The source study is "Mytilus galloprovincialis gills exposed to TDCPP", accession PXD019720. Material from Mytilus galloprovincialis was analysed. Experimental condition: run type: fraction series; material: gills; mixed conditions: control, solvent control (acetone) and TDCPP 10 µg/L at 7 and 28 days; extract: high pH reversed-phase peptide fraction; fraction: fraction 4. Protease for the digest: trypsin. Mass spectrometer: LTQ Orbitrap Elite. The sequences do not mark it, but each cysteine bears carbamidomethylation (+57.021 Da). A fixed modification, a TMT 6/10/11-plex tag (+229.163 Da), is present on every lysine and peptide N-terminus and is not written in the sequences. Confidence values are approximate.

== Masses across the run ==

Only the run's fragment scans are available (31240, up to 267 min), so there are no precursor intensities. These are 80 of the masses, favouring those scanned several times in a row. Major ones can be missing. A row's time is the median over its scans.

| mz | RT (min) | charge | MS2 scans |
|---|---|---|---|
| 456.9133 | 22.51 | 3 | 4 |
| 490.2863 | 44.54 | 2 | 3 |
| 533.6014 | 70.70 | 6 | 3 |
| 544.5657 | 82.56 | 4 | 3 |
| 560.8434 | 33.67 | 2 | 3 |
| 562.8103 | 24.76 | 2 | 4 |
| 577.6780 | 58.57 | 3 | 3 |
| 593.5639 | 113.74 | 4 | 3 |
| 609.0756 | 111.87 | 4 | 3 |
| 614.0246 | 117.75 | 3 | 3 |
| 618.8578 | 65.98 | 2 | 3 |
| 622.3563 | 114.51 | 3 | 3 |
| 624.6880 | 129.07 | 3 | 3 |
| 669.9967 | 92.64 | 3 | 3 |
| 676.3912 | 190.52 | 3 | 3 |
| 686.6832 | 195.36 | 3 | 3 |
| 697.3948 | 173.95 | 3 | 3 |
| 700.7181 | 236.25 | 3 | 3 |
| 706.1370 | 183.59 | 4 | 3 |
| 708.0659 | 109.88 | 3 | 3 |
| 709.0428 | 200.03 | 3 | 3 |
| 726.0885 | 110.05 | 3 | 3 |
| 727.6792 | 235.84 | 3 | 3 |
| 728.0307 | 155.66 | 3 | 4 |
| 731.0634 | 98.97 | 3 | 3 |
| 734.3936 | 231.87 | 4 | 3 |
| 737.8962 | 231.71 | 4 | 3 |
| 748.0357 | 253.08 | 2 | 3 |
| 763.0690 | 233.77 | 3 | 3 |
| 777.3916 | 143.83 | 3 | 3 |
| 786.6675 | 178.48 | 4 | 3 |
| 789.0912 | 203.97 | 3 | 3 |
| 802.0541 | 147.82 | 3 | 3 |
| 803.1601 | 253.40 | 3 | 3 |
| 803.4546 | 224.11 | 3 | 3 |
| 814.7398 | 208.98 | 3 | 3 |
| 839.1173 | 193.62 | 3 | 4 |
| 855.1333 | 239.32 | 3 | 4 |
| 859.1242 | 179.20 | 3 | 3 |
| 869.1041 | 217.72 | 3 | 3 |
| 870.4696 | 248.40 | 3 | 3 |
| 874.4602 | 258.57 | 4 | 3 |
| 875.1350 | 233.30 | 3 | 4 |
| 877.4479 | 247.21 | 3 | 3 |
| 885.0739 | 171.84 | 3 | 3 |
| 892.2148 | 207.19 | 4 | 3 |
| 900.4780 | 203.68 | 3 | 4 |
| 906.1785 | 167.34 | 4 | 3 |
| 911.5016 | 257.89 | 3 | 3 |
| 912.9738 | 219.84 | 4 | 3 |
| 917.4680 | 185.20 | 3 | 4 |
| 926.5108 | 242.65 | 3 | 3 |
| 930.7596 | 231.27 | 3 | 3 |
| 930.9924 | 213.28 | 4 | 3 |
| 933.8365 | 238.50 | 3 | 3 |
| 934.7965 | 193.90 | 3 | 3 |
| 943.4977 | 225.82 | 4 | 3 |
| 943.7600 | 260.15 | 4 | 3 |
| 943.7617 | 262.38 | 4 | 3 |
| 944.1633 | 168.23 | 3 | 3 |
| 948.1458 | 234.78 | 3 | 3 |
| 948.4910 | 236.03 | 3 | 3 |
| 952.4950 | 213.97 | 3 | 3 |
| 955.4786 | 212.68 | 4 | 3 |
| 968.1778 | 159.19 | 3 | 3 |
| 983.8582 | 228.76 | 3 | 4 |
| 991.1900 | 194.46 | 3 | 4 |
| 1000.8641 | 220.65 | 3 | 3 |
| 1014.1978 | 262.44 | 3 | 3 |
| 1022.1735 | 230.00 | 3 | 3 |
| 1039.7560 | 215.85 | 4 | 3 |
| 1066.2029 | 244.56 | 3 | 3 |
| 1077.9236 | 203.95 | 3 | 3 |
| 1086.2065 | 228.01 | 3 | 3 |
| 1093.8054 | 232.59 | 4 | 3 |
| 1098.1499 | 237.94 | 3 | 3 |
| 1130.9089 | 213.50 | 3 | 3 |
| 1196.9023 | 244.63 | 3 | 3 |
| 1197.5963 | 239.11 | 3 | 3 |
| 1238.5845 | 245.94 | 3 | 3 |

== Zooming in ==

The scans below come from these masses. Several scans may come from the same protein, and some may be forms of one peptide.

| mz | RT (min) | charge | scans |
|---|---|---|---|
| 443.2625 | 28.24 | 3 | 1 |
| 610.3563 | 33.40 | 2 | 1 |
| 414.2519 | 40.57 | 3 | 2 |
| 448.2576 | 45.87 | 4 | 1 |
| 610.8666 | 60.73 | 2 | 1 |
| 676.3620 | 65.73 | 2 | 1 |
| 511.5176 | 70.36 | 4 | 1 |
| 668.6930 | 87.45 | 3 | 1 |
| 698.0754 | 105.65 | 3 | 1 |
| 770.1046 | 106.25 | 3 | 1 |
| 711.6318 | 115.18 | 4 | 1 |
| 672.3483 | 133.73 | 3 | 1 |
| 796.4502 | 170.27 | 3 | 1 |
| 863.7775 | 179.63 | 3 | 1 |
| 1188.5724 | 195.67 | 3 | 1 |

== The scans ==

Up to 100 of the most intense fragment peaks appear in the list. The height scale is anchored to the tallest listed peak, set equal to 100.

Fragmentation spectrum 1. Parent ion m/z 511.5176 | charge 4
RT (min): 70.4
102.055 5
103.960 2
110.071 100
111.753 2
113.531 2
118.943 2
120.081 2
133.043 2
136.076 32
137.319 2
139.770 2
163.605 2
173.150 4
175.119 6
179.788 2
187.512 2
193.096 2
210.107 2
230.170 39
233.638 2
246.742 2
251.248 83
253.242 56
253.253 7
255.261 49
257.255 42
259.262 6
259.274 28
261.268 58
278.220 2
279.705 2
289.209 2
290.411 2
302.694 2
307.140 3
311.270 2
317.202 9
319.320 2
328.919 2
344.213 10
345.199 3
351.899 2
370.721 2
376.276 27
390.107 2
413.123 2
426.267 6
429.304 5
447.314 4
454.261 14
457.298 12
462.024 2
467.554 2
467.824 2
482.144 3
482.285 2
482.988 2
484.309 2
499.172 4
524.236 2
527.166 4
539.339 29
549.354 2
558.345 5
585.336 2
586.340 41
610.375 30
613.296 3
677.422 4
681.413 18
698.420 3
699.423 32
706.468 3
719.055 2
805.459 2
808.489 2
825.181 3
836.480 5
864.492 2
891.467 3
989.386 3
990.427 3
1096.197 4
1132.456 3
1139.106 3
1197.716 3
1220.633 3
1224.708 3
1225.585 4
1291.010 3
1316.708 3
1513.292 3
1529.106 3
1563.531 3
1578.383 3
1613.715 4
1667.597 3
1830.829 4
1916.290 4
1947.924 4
Call: NLELHCDNHAAYK
Confidence: 99%
Could also be: none
Peak identities: 110.071 -> Imm-H; 586.340 -> b3; 230.170 -> intact tag; 136.076 -> Imm-Y; 699.423 -> b4; 610.375 -> y3; 539.339 -> y2; 376.276 -> y1; 681.413 -> y4; 457.298 -> b2; 344.213 -> b1; 836.480 -> b5; 429.304 -> a2; 102.055 -> Imm-E; 558.345 -> a3; 527.166 -> HCDN internal; 1225.585 -> b8; 613.296 -> b8 2+; 808.489 -> a5; 413.123 -> HCD internal; 390.107 -> CDN internal; 133.043 -> Imm-C(cam)

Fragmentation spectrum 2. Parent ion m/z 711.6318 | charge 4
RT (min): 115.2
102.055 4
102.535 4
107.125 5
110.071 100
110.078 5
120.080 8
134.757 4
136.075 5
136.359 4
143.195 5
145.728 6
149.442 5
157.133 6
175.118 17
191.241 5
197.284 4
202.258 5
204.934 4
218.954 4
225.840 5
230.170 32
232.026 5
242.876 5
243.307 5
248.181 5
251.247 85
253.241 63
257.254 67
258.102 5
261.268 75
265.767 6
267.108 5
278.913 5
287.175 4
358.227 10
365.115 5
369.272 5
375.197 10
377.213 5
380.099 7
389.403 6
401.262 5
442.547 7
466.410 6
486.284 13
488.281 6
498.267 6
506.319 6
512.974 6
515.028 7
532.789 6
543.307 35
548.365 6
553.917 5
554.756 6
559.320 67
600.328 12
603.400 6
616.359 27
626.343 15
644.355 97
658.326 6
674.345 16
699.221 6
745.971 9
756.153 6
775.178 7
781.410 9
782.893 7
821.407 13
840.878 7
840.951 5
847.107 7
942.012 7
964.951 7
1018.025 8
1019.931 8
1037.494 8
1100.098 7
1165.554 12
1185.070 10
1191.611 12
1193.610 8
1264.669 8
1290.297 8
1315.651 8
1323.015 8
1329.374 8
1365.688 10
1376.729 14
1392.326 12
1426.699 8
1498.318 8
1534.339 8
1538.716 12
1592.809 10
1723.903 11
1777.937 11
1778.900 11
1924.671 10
Call: QQGTHEAILDKQNTFDALAER
Confidence: 99%
Could also be: none
Peak identities: 110.071 -> Imm-H; 644.355 -> b4; 559.320 -> y5; 543.307 -> b3; 230.170 -> intact tag; 616.359 -> a4; 175.118 -> y1; 674.345 -> y6; 626.343 -> b4-H2O; 486.284 -> b2; 821.407 -> y7; 375.197 -> y3; 358.227 -> b1; 781.410 -> b5; 120.080 -> Imm-F; 488.281 -> y4; 102.055 -> Imm-E

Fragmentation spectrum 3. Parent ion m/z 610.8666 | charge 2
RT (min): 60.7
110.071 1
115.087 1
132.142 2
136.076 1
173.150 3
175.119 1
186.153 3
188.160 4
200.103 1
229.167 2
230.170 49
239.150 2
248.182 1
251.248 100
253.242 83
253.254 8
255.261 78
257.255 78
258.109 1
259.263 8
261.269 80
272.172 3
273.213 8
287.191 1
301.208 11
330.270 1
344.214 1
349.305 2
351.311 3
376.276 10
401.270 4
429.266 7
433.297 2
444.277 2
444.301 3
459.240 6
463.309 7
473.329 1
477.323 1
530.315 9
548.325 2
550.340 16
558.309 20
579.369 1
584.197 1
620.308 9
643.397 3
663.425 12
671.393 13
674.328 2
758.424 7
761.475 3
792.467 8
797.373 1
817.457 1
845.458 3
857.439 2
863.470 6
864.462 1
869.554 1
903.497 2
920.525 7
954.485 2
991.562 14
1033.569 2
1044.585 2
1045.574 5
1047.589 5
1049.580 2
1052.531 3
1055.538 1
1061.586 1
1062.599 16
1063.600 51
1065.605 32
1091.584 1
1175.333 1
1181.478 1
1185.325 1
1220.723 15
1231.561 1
Call: AQELSSK
Confidence: 99%
Could also be: none
Peak identities: 230.170 -> intact tag; 558.309 -> b3; 550.340 -> y3; 1220.723 -> precursor; 671.393 -> b4; 663.425 -> y4; 301.208 -> b1; 376.276 -> y1; 530.315 -> a3; 273.213 -> a1; 792.467 -> y5; 758.424 -> b5; 920.525 -> y6; 463.309 -> y2; 429.266 -> b2; 401.270 -> a2; 643.397 -> a4; 845.458 -> b6; 903.497 -> y6-NH3; 817.457 -> a6

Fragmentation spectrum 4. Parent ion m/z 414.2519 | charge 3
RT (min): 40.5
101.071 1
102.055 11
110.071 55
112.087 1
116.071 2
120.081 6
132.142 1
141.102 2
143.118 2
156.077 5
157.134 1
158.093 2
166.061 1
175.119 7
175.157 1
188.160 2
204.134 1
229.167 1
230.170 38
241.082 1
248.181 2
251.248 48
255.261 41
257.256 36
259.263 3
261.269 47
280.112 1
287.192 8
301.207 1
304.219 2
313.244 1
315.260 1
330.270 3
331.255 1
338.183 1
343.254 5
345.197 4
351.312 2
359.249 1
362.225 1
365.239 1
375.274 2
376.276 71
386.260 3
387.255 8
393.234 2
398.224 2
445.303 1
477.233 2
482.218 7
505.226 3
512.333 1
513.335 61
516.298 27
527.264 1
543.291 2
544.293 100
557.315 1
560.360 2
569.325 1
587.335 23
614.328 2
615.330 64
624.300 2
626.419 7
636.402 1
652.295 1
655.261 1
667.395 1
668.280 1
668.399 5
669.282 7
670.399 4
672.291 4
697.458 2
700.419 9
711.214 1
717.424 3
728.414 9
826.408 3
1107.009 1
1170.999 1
Call: GQEAIHK
Confidence: 95%
Could also be: none
Peak identities: 544.293 -> b3; 376.276 -> y1; 615.330 -> b4; 513.335 -> y2; 110.071 -> Imm-H; 230.170 -> intact tag; 516.298 -> a3; 587.335 -> a4; 102.055 -> Imm-E; 728.414 -> b5; 700.419 -> a5; 387.255 -> a2; 287.192 -> b1; 626.419 -> y3; 697.458 -> y4; 398.224 -> b2-NH3; 359.249 -> y1-NH3; 101.071 -> Imm-Q; 527.264 -> b3-NH3

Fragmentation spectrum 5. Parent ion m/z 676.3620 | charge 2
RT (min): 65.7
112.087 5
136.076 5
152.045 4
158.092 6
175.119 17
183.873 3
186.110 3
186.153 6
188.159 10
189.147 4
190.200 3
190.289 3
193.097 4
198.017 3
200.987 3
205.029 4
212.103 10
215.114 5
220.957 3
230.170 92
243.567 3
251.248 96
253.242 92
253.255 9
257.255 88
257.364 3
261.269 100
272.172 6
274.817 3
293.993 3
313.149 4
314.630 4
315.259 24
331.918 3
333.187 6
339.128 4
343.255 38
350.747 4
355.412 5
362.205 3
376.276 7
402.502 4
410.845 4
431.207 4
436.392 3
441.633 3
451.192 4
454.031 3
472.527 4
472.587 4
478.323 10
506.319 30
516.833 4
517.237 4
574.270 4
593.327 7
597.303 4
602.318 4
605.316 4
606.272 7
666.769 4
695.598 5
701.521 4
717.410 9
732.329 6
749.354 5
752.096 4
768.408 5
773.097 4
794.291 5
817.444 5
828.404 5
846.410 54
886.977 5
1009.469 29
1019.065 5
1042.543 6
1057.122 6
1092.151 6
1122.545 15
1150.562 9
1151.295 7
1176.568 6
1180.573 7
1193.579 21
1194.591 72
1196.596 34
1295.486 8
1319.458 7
Call: LYPNTSNTGR
Confidence: 99%
Could also be: none
Peak identities: 230.170 -> intact tag; 846.410 -> y8; 343.255 -> b1; 506.319 -> b2; 1009.469 -> y9; 315.259 -> a1; 175.119 -> y1; 478.323 -> a2; 717.410 -> b4; 333.187 -> y3; 158.092 -> y1-NH3; 732.329 -> y7-NH3; 749.354 -> y7; 136.076 -> Imm-Y; 828.404 -> y8-H2O; 215.114 -> y2-NH3; 112.087 -> Imm-R-NH3; 517.237 -> y5-NH3; 313.149 -> PNT internal

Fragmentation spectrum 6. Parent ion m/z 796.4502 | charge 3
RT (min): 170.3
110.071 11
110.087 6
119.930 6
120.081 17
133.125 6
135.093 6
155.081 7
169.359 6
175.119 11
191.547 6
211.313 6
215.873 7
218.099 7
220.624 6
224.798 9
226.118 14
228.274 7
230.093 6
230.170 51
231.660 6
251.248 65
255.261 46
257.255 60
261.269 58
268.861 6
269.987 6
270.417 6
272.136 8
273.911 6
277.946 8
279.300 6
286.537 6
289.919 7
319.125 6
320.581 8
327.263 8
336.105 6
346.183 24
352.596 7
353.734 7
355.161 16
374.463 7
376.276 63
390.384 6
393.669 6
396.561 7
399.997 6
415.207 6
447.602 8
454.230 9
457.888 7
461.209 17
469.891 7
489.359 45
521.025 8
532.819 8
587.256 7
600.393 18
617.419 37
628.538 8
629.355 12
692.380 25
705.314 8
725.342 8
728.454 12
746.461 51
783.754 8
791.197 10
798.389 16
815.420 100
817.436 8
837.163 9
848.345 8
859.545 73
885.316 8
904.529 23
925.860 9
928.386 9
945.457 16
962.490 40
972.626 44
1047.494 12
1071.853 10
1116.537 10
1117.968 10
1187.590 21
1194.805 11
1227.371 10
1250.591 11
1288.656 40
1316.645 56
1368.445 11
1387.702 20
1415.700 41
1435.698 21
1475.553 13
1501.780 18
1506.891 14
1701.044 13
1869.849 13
Call: RQDADFPGAEVILEQIK
Confidence: 99%
Could also be: none
Peak identities: 815.420 -> b5; 859.545 -> y5; 376.276 -> y1; 1316.645 -> b10; 230.170 -> intact tag; 746.461 -> y4; 489.359 -> y2; 972.626 -> y6; 1415.700 -> b11; 962.490 -> b6; 1288.656 -> a10; 617.419 -> y3; 1187.590 -> b9; 600.393 -> y3-NH3; 120.081 -> Imm-F; 945.457 -> b6-NH3; 798.389 -> b5-NH3; 355.161 -> PGAE internal; 226.118 -> PGA internal; 728.454 -> y4-H2O; 629.355 -> b3; 454.230 -> PGAEV internal

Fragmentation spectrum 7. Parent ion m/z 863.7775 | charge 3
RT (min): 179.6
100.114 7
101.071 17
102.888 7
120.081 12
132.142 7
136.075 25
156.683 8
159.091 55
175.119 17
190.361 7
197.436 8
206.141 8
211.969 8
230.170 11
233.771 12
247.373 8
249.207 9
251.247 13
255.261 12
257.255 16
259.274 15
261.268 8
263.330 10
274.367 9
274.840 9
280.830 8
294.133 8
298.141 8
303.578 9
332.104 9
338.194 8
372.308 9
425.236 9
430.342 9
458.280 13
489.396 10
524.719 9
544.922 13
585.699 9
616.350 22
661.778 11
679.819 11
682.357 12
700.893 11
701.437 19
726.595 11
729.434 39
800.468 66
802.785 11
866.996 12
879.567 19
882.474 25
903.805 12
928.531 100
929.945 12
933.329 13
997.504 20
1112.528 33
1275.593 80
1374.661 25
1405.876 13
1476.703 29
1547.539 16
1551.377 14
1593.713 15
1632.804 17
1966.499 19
Call: LDGTLAQWTVYDDSIEQLHR
Confidence: 99%
Could also be: none
Peak identities: 928.531 -> b7; 1275.593 -> y10; 800.468 -> b6; 159.091 -> Imm-W; 729.434 -> b5; 1112.528 -> y9; 136.075 -> Imm-Y; 1374.661 -> y11; 882.474 -> y7; 616.350 -> b4; 997.504 -> y8; 701.437 -> a5; 175.119 -> y1; 101.071 -> Imm-Q; 458.280 -> b2; 682.357 -> y5; 230.170 -> intact tag

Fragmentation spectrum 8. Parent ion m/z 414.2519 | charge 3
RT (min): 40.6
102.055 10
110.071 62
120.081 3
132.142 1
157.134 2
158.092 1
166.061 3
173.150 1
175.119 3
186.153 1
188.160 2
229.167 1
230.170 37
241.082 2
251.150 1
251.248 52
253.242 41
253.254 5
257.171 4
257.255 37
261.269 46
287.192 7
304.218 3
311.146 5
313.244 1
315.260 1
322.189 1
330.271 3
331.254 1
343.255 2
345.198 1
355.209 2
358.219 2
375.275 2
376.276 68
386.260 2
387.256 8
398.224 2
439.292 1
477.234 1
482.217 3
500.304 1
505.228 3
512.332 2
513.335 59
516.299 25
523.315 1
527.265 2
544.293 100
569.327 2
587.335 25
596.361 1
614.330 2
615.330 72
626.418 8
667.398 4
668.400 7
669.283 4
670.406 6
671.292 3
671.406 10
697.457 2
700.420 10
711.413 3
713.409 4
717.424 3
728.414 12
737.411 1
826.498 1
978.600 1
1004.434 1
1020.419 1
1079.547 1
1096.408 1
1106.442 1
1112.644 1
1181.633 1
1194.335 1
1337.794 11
Same precursor as scan 4 and at about the same time. Recurring here: scan 4's b1, b3, b4, b5, y1, y2, y3 and y4.
Call: GQEAIHK
Confidence: 99%
Could also be: none
Peak identities: 544.293 -> b3; 615.330 -> b4; 376.276 -> y1; 110.071 -> Imm-H; 513.335 -> y2; 230.170 -> intact tag; 587.335 -> a4; 516.299 -> a3; 728.414 -> b5; 102.055 -> Imm-E; 700.420 -> a5; 387.256 -> a2; 626.418 -> y3; 287.192 -> b1; 257.171 -> y2 2+; 697.457 -> y4; 398.224 -> b2-NH3; 527.265 -> b3-NH3; 251.150 -> IH internal; 826.498 -> y5; 322.189 -> AIH internal

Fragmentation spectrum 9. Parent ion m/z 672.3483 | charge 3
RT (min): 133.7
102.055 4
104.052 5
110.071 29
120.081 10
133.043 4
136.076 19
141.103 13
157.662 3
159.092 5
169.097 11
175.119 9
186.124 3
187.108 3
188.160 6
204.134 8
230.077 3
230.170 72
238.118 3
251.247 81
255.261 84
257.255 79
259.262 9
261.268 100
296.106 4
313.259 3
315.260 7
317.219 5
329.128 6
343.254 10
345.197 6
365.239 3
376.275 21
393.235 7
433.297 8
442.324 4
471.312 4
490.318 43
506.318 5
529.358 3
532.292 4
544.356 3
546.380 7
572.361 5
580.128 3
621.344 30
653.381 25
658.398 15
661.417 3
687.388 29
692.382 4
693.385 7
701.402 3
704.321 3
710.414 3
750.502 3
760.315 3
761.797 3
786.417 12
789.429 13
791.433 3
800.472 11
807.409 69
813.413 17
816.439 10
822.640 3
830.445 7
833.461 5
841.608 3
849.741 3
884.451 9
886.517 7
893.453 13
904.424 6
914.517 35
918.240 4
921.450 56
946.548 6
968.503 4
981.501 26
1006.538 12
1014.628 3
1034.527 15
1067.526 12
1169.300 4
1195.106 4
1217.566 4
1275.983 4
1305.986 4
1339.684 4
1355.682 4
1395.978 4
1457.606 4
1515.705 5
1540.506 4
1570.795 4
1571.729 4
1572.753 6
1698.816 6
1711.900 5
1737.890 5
Call: YIDADNLPACYGGK
Confidence: 99%
Could also be: none
Peak identities: 230.170 -> intact tag; 807.409 -> b5; 921.450 -> b6; 490.318 -> y3; 621.344 -> b3; 981.501 -> y7; 653.381 -> y4; 376.275 -> y1; 136.076 -> Imm-Y; 813.413 -> y5; 1034.527 -> b7; 893.453 -> a6; 1006.538 -> a7; 884.451 -> y6; 433.297 -> y2; 393.235 -> b1; 329.128 -> PAC internal; 904.424 -> b6-NH3; 506.318 -> b2; 133.043 -> Imm-C(cam); 692.382 -> b4; 365.239 -> a1

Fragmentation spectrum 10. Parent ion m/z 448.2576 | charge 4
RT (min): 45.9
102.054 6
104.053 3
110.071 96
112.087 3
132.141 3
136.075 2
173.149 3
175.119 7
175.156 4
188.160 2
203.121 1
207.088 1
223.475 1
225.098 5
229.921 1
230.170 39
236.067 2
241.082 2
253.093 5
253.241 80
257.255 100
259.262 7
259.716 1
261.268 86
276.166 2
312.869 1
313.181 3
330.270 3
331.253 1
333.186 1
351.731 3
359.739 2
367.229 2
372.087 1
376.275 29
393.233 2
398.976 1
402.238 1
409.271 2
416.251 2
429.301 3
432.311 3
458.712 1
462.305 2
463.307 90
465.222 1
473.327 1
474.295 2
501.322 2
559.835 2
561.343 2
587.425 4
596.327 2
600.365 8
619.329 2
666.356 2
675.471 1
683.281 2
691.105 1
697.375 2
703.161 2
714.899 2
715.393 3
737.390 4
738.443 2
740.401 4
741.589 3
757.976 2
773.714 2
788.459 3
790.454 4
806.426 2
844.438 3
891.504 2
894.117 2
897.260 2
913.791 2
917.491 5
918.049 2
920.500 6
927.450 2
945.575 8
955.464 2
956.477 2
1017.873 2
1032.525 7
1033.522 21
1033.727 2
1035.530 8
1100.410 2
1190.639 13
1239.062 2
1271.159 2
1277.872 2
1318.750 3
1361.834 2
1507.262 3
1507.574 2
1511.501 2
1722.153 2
Call: KMVEEDHSK
Confidence: 99%
Could also be: none
Peak identities: 110.071 -> Imm-H; 463.307 -> y2; 230.170 -> intact tag; 376.275 -> y1; 1190.639 -> b6; 600.365 -> y3; 102.054 -> Imm-E; 587.425 -> b1; 715.393 -> y4; 844.438 -> y5; 104.053 -> Imm-M; 955.464 -> y6-H2O; 409.271 -> b3 2+; 359.739 -> b2 2+; 697.375 -> y4-H2O

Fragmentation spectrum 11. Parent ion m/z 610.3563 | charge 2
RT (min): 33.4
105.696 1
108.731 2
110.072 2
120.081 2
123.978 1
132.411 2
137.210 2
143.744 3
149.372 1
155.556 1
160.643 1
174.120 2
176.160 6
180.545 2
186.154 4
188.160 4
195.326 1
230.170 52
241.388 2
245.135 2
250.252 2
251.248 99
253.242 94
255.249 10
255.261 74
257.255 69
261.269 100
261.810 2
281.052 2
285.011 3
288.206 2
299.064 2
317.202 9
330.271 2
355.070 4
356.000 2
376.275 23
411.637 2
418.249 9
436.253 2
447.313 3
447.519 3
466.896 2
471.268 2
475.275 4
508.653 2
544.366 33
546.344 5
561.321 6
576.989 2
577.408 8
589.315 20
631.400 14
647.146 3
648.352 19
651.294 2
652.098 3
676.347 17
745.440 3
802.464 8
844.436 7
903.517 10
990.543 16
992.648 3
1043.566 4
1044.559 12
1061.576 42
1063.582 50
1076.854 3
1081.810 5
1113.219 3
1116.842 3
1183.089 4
Call: STGNSPAK
Confidence: 99%
Could also be: none
Peak identities: 230.170 -> intact tag; 544.366 -> y3; 376.275 -> y1; 589.315 -> b4; 648.352 -> a5; 676.347 -> b5; 631.400 -> y4; 903.517 -> y7; 418.249 -> b2; 317.202 -> b1; 802.464 -> y6; 844.436 -> b7; 561.321 -> a4; 475.275 -> b3; 745.440 -> y5; 447.313 -> y2

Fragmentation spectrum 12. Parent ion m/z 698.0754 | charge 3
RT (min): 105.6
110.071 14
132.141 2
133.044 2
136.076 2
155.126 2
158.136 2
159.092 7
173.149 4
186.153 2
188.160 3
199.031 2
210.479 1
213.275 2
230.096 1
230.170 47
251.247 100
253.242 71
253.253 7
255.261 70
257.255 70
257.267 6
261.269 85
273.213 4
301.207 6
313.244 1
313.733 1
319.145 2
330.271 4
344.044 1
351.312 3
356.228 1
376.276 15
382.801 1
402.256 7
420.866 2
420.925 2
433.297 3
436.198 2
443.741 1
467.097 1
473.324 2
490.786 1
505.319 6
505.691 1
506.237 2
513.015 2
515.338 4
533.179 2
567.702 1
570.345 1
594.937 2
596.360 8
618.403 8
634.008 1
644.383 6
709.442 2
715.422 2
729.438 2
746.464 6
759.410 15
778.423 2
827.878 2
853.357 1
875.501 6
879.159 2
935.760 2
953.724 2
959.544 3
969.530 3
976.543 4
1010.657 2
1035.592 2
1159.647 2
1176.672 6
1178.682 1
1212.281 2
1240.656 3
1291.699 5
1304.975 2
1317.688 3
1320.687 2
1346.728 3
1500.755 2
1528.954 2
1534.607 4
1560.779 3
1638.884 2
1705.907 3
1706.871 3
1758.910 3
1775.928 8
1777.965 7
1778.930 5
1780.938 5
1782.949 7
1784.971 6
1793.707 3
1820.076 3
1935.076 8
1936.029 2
Call: ATLEDKTEQLEK
Confidence: 90%
Could also be: none
Peak identities: 230.170 -> intact tag; 759.410 -> b5; 376.276 -> y1; 618.403 -> y3; 402.256 -> b2; 746.464 -> y4; 644.383 -> b4; 875.501 -> y5; 505.319 -> y2; 301.207 -> b1; 976.543 -> y6; 273.213 -> a1; 515.338 -> b3; 729.438 -> y4-NH3

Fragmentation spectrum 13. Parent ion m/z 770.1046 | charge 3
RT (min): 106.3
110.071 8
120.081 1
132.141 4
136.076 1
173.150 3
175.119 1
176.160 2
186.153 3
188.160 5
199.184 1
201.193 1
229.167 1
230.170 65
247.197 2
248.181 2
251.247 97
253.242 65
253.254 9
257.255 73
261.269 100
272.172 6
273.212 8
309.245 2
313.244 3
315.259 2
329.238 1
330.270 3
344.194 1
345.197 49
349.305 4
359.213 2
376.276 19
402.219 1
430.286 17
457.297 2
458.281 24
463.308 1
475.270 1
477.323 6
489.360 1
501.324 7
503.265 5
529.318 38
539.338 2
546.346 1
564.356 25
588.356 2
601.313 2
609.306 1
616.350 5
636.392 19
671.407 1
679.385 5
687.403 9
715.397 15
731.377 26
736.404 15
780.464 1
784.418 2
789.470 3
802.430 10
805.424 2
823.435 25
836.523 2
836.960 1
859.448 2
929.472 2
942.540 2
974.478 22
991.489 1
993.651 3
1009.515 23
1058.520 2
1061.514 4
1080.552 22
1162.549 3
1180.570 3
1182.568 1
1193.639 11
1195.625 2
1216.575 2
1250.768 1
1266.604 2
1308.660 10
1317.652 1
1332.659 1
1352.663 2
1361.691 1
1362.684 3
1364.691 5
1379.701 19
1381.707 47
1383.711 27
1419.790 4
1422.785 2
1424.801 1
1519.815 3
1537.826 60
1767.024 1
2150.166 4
Call: DGTIDPTEGTVKPYK
Confidence: 90%
Could also be: none
Peak identities: 230.170 -> intact tag; 345.197 -> b1; 731.377 -> b5; 636.392 -> y3; 376.276 -> y1; 503.265 -> b3; 616.350 -> b4; 993.651 -> y4; 789.470 -> y10 2+; 588.356 -> a4; 539.338 -> y2; 1058.520 -> b8; 929.472 -> b7; 475.270 -> a3; 136.076 -> Imm-Y; 780.464 -> y10-H2O 2+; 836.960 -> b12 2+; 402.219 -> b2
Probably mixed in: DIAWSGDSTK/2 at m/z 769.42, with 458.281 -> b2; 477.323 -> y2; 529.318 -> b3; 564.356 -> y3; 679.385 -> y4; 715.397 -> b4; 736.404 -> y5; 802.430 -> b5; 823.435 -> y6; 859.448 -> b6; 974.478 -> b7; 1009.515 -> y7; 1061.514 -> b8; 1080.552 -> y8; 1193.639 -> y9

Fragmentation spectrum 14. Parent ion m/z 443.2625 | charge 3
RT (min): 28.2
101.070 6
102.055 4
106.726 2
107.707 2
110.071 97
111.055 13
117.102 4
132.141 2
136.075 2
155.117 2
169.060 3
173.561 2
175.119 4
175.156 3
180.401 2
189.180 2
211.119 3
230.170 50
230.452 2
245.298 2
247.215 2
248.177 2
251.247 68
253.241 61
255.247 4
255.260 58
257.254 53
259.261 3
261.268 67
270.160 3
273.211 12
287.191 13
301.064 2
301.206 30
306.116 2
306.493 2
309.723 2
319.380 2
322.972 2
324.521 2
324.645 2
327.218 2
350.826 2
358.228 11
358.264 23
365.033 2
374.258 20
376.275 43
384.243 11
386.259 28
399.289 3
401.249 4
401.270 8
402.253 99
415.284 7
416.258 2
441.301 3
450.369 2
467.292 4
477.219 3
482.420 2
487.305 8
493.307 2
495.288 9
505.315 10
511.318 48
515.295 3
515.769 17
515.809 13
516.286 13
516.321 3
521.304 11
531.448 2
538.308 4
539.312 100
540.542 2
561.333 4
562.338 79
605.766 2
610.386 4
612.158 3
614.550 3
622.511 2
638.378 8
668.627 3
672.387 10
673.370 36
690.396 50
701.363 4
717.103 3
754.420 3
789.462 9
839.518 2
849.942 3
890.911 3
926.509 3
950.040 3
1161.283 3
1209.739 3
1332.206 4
Call: ATHVQGEK
Confidence: 99%
Could also be: none
Peak identities: 539.312 -> b3; 402.253 -> b2; 110.071 -> Imm-H; 562.338 -> y3; 690.396 -> y4; 230.170 -> intact tag; 511.318 -> a3; 376.275 -> y1; 673.370 -> y4-NH3; 301.206 -> b1; 358.264 -> y1-H2O; 374.258 -> a2; 273.211 -> a1; 521.304 -> b3-H2O; 384.243 -> b2-H2O; 672.387 -> y4-H2O; 505.315 -> y2; 789.462 -> y5; 638.378 -> b4; 487.305 -> y2-H2O; 101.070 -> Imm-Q; 102.055 -> Imm-E; 610.386 -> a4; 270.160 -> b3 2+

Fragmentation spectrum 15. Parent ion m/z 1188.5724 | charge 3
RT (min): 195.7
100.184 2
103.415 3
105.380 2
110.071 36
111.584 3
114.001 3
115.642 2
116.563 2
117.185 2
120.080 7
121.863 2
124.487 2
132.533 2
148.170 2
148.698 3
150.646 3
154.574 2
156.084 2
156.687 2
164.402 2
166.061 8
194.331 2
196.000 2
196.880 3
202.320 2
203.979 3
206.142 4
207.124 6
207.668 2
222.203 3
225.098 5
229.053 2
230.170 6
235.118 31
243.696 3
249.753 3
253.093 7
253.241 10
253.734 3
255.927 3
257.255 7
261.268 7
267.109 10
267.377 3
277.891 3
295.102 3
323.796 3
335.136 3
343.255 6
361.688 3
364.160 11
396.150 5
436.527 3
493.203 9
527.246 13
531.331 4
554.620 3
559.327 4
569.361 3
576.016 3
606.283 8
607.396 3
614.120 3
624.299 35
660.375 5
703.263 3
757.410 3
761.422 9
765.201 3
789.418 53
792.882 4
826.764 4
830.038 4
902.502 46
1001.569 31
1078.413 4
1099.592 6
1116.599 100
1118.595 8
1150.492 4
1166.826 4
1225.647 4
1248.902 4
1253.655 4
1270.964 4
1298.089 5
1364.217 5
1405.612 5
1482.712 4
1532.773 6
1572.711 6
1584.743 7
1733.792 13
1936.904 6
Call: LSETEIVDHSEDFVGSQATNYGAFLPHEEL
Confidence: 90%
Could also be: none
Peak identities: 1116.599 -> b8; 789.418 -> b5; 902.502 -> b6; 110.071 -> Imm-H; 624.299 -> y5; 235.118 -> PH internal; 1001.569 -> b7; 527.246 -> y4; 364.160 -> PHE internal; 267.109 -> HE internal; 761.422 -> a5; 493.203 -> PHEE internal; 606.283 -> y5-H2O; 1584.743 -> b12; 253.093 -> DH internal; 120.080 -> Imm-F; 207.124 -> PH-CO internal; 230.170 -> intact tag; 343.255 -> b1; 660.375 -> b4; 225.098 -> HS internal; 396.150 -> HEE internal; 559.327 -> b3; 1253.655 -> b9; 531.331 -> a3; 792.882 -> b12 2+; 335.136 -> NYG internal

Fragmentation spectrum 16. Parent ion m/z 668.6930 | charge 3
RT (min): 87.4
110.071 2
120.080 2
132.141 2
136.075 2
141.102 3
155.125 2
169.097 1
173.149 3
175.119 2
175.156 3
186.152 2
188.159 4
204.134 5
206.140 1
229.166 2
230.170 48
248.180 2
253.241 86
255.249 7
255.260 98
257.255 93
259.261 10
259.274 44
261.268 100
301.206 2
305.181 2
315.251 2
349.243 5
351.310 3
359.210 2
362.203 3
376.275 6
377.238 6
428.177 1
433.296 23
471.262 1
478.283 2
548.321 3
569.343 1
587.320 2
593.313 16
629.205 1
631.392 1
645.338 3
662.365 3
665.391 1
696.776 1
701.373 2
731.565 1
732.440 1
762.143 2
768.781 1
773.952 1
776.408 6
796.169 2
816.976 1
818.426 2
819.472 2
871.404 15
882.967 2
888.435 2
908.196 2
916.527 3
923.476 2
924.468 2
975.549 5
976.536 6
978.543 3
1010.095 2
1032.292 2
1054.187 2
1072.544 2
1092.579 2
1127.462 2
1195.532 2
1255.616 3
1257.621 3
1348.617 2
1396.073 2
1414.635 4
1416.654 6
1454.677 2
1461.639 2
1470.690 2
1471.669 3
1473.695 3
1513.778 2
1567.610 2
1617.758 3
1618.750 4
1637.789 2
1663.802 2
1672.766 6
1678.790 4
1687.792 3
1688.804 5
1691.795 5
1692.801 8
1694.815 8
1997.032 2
Call: FTDYDKNNDGK
Confidence: 90%
Could also be: none
Peak identities: 230.170 -> intact tag; 433.296 -> y2; 593.313 -> b3; 871.404 -> b5; 776.408 -> y5; 376.275 -> y1; 377.238 -> b1; 349.243 -> a1; 662.365 -> y4; 645.338 -> y4-NH3; 548.321 -> y3; 478.283 -> b2; 120.080 -> Imm-F; 136.075 -> Imm-Y

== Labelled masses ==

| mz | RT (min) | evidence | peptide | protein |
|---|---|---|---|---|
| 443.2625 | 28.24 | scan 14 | ATHVQGEK | Nesprin-1 (A0A8B6F2T3) |
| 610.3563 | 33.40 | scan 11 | STGNSPAK | Epsin (A0A8B6GBS8) |
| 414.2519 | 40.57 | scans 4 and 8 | GQEAIHK | Nesprin-1 (A0A8B6F2T3) |
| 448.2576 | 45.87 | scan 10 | KMVEEDHSK | Reticulocalbin-3 (A0A8B6F3F2) |
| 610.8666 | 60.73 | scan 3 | AQELSSK | Nesprin-1 (A0A8B6F2T3) |
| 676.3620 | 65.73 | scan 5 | LYPNTSNTGR | Nesprin-1 (A0A8B6F2T3) |
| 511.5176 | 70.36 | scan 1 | NLELHCDNHAAYK | Nesprin-1 (A0A8B6F2T3) |
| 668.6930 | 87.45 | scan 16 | FTDYDKNNDGK | Reticulocalbin-3 (A0A8B6F3F2) |
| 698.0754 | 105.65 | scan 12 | ATLEDKTEQLEK | Nesprin-1 (A0A8B6F2T3) |
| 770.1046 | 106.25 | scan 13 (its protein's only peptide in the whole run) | DGTIDPTEGTVKPYK | Annexin (A0A8B6CIM9) (rests on one peptide) |
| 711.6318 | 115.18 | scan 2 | QQGTHEAILDKQNTFDALAER | Nesprin-1 (A0A8B6F2T3) |
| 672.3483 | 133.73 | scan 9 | YIDADNLPACYGGK | Retinal-binding protein (A0A8B6G2I6) |
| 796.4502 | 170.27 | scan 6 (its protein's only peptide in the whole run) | RQDADFPGAEVILEQIK | Aminomethyltransferase (A0A8B6FVJ7) (rests on one peptide) |
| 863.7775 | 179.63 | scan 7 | LDGTLAQWTVYDDSIEQLHR | Nesprin-1 (A0A8B6F2T3) |
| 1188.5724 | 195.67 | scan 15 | LSETEIVDHSEDFVGSQATNYGAFLPHEEL | Reticulocalbin-3 (A0A8B6F3F2) |

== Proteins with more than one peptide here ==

- Scans 1, 2, 3, 4, 5, 7, 8, 12 and 14: 8 peptides of Nesprin-1 (MGAL_10B088968, A0A8B6F2T3). These scans cover residues 345-354, 548-555, 1847-1866, 2098-2130, 2345-2351, 2596-2608 and 2888-2894 of its 3531 residues.
- Scans 10, 15 and 16: 3 peptides of Reticulocalbin-3 (MGAL_10B027368, A0A8B6F3F2). These scans cover residues 166-174, 247-257 and 294-323 of its 323 residues.